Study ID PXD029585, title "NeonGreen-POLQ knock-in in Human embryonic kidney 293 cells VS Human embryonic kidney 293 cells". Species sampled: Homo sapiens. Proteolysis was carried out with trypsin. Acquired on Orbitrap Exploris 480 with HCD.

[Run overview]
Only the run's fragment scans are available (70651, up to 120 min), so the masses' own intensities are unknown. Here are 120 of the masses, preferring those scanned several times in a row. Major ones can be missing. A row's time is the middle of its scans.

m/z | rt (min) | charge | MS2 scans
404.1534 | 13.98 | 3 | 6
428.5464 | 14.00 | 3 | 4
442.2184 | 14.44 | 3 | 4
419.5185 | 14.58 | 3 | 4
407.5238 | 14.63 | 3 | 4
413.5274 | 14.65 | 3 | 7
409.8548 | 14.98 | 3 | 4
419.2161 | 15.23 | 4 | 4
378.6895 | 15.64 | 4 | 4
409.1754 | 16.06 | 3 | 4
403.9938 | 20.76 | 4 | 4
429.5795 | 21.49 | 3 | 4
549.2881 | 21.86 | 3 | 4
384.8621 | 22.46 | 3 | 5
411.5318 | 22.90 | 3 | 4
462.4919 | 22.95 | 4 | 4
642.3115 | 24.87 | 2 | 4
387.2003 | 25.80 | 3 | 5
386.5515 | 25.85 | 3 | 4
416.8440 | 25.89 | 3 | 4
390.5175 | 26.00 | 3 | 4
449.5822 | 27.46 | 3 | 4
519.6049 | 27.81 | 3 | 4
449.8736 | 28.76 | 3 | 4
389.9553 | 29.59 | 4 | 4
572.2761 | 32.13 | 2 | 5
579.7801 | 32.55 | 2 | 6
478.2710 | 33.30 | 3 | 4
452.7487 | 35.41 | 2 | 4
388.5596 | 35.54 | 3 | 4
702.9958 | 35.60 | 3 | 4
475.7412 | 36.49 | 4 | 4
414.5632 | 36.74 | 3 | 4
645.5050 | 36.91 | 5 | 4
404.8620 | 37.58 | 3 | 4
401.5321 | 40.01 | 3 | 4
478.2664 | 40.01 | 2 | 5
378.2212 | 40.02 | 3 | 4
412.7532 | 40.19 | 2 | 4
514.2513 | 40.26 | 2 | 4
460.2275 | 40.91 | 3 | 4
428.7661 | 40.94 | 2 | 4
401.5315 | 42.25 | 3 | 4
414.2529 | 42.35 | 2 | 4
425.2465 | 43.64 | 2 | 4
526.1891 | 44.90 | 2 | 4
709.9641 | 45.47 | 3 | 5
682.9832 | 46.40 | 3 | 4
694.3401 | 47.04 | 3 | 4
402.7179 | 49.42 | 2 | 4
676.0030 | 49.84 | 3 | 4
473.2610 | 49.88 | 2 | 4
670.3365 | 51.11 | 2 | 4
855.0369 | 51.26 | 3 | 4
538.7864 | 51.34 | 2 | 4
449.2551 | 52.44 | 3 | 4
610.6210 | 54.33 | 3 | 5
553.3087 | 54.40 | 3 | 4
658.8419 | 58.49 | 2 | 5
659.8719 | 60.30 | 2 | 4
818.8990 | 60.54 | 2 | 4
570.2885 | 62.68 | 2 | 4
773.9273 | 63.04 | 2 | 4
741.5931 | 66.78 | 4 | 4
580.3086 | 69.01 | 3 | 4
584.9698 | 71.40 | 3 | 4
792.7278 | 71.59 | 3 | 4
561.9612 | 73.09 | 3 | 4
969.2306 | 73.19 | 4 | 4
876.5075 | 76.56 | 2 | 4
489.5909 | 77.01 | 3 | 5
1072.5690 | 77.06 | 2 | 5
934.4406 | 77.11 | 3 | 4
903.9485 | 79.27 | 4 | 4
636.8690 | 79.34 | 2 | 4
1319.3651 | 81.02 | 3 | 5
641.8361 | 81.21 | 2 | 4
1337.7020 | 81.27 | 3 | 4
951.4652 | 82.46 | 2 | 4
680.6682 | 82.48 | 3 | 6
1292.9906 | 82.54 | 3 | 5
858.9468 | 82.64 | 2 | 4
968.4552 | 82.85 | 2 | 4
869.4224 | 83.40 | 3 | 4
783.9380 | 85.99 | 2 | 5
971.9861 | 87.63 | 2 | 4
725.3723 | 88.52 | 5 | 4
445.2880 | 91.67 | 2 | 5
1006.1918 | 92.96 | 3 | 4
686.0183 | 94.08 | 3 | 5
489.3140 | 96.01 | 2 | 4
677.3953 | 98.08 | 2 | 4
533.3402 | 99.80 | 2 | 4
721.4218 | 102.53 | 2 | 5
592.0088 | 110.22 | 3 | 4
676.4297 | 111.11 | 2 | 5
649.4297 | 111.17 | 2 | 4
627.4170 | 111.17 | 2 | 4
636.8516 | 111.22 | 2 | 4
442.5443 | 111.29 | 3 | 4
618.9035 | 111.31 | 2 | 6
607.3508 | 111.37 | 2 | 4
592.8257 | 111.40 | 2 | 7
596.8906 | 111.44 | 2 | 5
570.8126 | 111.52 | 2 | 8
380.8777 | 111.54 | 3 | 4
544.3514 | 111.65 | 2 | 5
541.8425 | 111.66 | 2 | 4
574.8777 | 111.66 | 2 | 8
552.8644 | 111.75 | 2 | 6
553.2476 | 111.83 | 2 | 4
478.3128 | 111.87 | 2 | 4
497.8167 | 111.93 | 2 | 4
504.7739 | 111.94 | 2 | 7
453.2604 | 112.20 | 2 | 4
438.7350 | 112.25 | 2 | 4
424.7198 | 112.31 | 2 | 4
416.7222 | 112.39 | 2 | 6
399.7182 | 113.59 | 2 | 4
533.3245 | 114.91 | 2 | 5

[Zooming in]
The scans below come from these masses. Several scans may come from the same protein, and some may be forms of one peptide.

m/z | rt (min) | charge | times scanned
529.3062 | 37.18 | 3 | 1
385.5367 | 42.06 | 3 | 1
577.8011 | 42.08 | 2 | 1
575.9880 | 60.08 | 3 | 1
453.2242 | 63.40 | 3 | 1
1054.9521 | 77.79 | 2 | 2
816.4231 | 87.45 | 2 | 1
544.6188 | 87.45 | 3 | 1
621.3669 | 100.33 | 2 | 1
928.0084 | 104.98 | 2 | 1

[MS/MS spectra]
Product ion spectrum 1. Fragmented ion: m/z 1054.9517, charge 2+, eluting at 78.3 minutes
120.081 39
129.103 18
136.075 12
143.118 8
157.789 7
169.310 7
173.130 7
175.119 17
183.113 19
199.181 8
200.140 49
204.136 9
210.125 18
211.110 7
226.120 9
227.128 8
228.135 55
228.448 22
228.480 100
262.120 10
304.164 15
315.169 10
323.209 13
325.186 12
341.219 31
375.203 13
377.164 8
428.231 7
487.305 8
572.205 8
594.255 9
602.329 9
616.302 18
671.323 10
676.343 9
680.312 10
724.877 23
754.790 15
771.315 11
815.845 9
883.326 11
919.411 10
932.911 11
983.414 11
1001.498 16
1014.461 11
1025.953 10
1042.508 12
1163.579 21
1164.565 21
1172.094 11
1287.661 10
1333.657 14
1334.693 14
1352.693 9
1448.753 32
Peptide call: unidentified

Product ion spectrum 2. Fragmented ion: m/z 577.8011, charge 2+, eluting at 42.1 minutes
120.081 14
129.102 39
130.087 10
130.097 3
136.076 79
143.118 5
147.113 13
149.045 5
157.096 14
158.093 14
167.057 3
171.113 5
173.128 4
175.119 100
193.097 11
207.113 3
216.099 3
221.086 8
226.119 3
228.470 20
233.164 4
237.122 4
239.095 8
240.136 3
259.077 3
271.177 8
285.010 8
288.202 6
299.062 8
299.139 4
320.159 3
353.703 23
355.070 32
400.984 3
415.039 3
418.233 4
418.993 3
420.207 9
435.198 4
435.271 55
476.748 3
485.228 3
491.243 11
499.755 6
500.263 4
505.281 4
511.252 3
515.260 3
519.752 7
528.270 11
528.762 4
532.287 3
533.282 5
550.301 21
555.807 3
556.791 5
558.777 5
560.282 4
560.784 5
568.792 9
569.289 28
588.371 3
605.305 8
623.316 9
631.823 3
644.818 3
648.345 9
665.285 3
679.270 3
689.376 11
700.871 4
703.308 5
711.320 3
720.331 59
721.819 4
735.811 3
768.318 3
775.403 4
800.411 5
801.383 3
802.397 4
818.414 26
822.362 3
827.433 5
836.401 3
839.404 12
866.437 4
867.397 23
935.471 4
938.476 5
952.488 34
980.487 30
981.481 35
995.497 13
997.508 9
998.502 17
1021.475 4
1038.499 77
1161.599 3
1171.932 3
Peptide call: VGYERDFLR (prob. 0.99)
Protein: Luc7-like protein 3 (LUC7L3, O95232)
Annotated peaks:
m/z 175.119: y1
m/z 136.076: imm Y
m/z 1038.499: y8-NH3
m/z 720.331: b6
m/z 435.271: y3
m/z 129.102: a2
m/z 981.481: y7-NH3
m/z 952.488: a8
m/z 980.487: b8
m/z 569.289: parent-NH3²⁺
m/z 818.414: y6-NH3
m/z 353.703: y5²⁺
m/z 867.397: b7
m/z 550.301: y4
m/z 998.502: y7
m/z 120.081: imm F
m/z 158.093: y1-NH3
m/z 157.096: b2
m/z 839.404: a7
m/z 491.243: y7-NH3²⁺
m/z 528.270: y8²⁺
m/z 689.376: y5-NH3
m/z 568.792: parent-H2O²⁺
m/z 605.305: b5
m/z 271.177: y2-NH3
m/z 519.752: y8-NH3²⁺
m/z 288.202: y2
m/z 499.755: y7²⁺
m/z 703.308: b6-NH3
m/z 320.159: b3
m/z 532.287: y4-H2O

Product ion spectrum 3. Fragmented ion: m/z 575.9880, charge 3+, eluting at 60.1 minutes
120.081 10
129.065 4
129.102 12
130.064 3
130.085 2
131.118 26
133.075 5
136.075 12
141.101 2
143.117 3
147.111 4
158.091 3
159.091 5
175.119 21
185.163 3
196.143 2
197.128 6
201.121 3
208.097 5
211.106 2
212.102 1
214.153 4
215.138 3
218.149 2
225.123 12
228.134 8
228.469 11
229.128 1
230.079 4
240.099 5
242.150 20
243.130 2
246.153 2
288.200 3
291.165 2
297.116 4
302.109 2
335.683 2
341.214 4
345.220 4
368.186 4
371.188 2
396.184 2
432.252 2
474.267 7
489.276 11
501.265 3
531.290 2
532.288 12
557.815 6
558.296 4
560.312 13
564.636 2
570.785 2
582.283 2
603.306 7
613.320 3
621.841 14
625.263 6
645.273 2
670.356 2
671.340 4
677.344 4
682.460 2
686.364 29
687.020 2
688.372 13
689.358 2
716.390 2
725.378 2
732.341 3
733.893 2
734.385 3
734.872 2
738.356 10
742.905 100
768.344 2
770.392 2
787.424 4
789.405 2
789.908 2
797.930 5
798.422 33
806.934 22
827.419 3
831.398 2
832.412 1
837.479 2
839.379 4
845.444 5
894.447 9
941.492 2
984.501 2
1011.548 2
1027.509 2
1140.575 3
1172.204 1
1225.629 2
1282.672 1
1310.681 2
Peptide call: LQLEQLRLEEEVAR (prob. 0.99)
Protein: Inositol 1,4,5-trisphosphate receptor-interacting protein (ITPRIP, Q8IWB1)
Annotated peaks:
m/z 742.905: y12²⁺
m/z 798.422: y13-NH3²⁺
m/z 686.364: y11²⁺
m/z 806.934: y13²⁺
m/z 175.119: y1
m/z 242.150: b2
m/z 621.841: y10²⁺
m/z 225.123: b2-NH3
m/z 603.306: y5
m/z 474.267: y4
m/z 557.815: y9²⁺
m/z 797.930: y13-H2O²⁺
m/z 845.444: y7
m/z 214.153: a2
m/z 345.220: y3
m/z 501.265: y8²⁺
m/z 613.320: y10-NH3²⁺
m/z 734.385: y12-NH3²⁺
m/z 158.091: y1-NH3
m/z 827.419: y7-H2O
m/z 732.341: y6
m/z 984.501: y8-NH3
m/z 246.153: y2
m/z 432.252: b7-H2O²⁺
m/z 733.893: y12-H2O²⁺
m/z 1225.629: y10-NH3
m/z 229.128: y2-NH3

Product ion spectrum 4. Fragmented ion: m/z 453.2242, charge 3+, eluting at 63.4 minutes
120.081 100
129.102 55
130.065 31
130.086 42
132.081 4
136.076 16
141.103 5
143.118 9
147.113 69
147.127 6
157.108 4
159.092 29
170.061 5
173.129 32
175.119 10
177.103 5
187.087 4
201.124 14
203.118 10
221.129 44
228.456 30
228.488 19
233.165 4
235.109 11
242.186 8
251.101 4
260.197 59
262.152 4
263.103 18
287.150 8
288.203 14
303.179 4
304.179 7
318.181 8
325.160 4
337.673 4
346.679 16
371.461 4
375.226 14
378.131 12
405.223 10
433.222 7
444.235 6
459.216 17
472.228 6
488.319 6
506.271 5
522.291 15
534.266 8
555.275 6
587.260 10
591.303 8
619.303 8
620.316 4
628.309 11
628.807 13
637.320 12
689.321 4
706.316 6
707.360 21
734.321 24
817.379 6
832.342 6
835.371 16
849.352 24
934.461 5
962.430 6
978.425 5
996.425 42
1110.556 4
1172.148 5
Peptide call: unidentified
Part of the spectrum fits: TFREWDFDLK [z=3] - y1 147.113, y2 260.197, y3 375.226, b3 405.223, y4 522.291, b4 534.266, y5 637.320, b6 835.371

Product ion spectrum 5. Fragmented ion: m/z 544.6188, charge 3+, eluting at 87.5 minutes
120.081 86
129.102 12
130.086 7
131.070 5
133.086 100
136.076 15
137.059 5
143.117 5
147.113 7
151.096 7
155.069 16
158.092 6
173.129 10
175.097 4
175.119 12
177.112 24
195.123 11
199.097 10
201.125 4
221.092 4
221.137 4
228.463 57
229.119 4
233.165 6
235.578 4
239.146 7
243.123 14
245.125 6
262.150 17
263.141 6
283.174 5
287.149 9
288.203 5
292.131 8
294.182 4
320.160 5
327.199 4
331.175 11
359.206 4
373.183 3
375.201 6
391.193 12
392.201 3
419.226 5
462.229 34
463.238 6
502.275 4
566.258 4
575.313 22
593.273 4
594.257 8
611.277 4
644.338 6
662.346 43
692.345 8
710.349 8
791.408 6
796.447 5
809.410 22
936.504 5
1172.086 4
Peptide call: QYVYGVLFSLAESR (prob. 0.99)
Protein: Constitutive coactivator of PPAR-gamma-like protein 1 (FAM120A, Q9NZB2)
Annotated peaks:
m/z 120.081: imm F
m/z 662.346: y6
m/z 462.229: y4
m/z 575.313: y5
m/z 809.410: y7
m/z 262.150: y2
m/z 136.076: imm Y
m/z 175.119: y1
m/z 391.193: b3
m/z 173.129: internal SL-CO
m/z 692.345: b6-H2O
m/z 710.349: b6
m/z 292.131: b2
m/z 594.257: b5-NH3
m/z 644.338: y6-H2O
m/z 245.125: y2-NH3
m/z 791.408: y7-H2O
m/z 263.141: internal YV
m/z 158.092: y1-NH3
m/z 419.226: internal VYGV
m/z 320.160: internal VYG
m/z 502.275: y9-H2O²⁺
m/z 221.092: internal YG
m/z 611.277: b5
m/z 201.125: internal SL
m/z 593.273: b5-H2O
m/z 373.183: b3-H2O

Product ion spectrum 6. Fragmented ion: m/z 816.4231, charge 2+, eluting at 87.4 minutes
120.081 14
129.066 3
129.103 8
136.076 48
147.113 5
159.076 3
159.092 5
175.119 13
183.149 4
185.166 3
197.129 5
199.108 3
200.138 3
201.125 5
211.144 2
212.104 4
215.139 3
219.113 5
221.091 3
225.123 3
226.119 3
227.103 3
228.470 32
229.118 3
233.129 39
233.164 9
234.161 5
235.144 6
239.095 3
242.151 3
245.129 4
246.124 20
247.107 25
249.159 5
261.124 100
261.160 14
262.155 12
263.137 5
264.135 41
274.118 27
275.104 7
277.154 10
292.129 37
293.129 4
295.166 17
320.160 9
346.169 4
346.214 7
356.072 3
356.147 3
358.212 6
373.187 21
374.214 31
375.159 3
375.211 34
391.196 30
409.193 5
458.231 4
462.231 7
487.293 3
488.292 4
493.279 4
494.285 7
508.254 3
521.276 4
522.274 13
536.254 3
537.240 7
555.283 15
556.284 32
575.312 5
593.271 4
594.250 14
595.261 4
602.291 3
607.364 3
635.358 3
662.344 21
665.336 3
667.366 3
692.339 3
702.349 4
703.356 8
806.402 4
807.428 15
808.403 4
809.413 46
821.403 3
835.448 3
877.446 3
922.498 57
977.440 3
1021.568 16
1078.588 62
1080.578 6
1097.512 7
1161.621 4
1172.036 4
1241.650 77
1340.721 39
The same neutral mass as scan 5, in a different charge state and at about the same time. Shared peaks include scan 5's b2, b3, y1, y4, y5, y6 and y7.
Peptide call: QYVYGVLFSLAESR (prob. 0.99)
Protein: Constitutive coactivator of PPAR-gamma-like protein 1 (FAM120A, Q9NZB2)
Annotated peaks:
m/z 1241.650: b11
m/z 1078.588: y10
m/z 922.498: y8
m/z 136.076: imm Y
m/z 809.413: y7
m/z 264.135: a2
m/z 1340.721: y12
m/z 292.129: b2
m/z 391.196: b3
m/z 274.118: b2-H2O
m/z 662.344: y6
m/z 373.187: b3-H2O
m/z 1021.568: y9
m/z 261.160: internal LF
m/z 594.250: b5-NH3
m/z 120.081: imm F
m/z 175.119: y1
m/z 233.164: internal LF-CO
m/z 320.160: internal VYG
m/z 462.231: y4
m/z 275.104: b2-NH3
m/z 235.144: internal YV-CO
m/z 263.137: internal YV
m/z 201.125: internal SL
m/z 575.312: y5
m/z 593.271: b5-H2O
m/z 806.402: b7-NH3
m/z 536.254: b4-H2O
m/z 692.339: b6-H2O
m/z 221.091: internal YG

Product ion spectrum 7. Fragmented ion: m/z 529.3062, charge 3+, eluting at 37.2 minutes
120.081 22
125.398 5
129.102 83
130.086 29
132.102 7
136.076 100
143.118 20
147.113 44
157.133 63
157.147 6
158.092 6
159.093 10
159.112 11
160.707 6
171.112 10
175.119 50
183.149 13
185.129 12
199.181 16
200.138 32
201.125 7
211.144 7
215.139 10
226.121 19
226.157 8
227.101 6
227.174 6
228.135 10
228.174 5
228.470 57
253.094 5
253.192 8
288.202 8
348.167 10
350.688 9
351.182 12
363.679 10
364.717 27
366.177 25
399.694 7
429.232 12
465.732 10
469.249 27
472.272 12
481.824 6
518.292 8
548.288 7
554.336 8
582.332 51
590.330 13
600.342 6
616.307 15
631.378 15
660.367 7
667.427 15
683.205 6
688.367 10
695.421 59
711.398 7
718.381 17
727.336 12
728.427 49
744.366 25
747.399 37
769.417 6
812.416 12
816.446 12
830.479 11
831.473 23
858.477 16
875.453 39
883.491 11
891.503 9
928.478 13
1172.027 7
Peptide call: RPSQLLYPLENKK (prob. 0.99)
Protein: rRNA N(6)-adenosine-methyltransferase ZCCHC4 (ZCCHC4, Q9H5U6)
Annotated peaks:
m/z 136.076: imm Y
m/z 129.102: y1-H2O
m/z 695.421: b6
m/z 582.332: b5
m/z 728.427: y6
m/z 147.113: y1
m/z 130.086: y1-NH3
m/z 364.717: y6²⁺
m/z 469.249: b4
m/z 226.121: b4-H2O²⁺
m/z 858.477: b7
m/z 667.427: a6
m/z 631.378: y5
m/z 590.330: b10-H2O²⁺
m/z 891.503: y7
m/z 554.336: a5
m/z 518.292: y4
m/z 711.398: y6-NH3

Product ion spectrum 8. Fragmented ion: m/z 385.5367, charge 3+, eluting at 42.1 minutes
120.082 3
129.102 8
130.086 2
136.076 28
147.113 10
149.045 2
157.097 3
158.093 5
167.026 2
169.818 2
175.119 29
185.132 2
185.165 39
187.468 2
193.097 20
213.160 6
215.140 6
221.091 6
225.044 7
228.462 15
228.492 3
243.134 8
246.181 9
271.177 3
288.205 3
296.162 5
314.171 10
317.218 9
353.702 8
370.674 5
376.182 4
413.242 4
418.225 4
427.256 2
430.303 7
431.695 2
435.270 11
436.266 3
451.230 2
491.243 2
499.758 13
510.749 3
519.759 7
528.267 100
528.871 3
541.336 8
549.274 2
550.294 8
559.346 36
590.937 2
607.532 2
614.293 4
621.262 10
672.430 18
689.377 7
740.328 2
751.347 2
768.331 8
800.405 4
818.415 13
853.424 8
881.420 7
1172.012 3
Same neutral mass as scan 2, in a different charge state and at about the same time. The peaks in common include that scan's b2, y1, y2, y3, y4, y5²⁺, y7²⁺ and y8²⁺.
Peptide call: VGYERDFLR (prob. 0.99)
Protein: Luc7-like protein 3 (LUC7L3, O95232)
Annotated peaks:
m/z 528.267: y8²⁺
m/z 175.119: y1
m/z 136.076: imm Y
m/z 193.097: internal GY-CO
m/z 499.758: y7²⁺
m/z 818.415: y6-NH3
m/z 435.270: y3
m/z 353.702: y5²⁺
m/z 550.294: y4
m/z 129.102: a2
m/z 519.759: y8-NH3²⁺
m/z 689.377: y5-NH3
m/z 221.091: internal GY
m/z 158.093: y1-NH3
m/z 418.225: y6²⁺
m/z 120.082: imm F
m/z 288.205: y2
m/z 271.177: y2-NH3
m/z 157.097: b2
m/z 491.243: y7-NH3²⁺

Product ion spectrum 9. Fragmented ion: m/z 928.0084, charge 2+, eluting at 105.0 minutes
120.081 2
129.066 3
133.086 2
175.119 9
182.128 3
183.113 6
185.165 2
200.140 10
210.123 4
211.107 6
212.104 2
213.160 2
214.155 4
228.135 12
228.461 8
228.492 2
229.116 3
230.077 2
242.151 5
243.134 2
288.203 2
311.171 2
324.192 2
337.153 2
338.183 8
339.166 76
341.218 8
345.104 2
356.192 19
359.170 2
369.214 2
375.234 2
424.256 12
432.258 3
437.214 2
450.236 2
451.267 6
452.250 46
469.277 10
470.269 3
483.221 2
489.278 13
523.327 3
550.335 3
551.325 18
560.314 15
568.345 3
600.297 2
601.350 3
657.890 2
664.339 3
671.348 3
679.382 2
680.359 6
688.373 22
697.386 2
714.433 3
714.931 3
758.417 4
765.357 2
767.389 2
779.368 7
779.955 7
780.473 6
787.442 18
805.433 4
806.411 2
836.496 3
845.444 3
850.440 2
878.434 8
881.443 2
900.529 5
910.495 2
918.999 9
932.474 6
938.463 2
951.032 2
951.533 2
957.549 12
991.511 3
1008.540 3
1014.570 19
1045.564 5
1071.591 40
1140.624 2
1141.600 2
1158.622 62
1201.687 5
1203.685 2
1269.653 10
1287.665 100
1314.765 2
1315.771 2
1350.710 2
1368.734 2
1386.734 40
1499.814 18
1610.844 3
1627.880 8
Peptide call: not identified

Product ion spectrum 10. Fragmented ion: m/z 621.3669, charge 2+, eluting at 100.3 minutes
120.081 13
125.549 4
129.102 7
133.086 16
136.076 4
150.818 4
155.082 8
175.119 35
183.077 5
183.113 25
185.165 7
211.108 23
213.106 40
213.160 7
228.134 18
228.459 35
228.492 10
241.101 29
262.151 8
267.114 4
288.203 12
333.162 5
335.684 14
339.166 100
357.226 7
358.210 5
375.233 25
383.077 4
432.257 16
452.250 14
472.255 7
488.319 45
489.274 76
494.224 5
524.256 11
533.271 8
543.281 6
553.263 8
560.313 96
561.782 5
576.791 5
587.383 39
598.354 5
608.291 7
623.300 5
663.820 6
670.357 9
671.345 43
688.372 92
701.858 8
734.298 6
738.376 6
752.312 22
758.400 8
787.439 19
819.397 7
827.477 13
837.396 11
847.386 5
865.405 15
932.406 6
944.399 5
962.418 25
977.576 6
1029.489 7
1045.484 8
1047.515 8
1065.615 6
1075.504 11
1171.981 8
Peptide call: no peptide assigned

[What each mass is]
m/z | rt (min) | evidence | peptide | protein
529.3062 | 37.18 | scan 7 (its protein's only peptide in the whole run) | RPSQLLYPLENKK | ZCCHC4 (rests on one peptide)
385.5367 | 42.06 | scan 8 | VGYERDFLR | LUC7L3
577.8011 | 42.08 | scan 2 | VGYERDFLR | LUC7L3
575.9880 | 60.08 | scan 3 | LQLEQLRLEEEVAR | ITPRIP
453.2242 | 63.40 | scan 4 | unlabelled | -
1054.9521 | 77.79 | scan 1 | unlabelled | -
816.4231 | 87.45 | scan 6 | QYVYGVLFSLAESR | FAM120A
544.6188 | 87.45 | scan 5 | QYVYGVLFSLAESR | FAM120A
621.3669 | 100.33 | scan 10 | unlabelled | -
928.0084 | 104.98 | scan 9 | unlabelled | -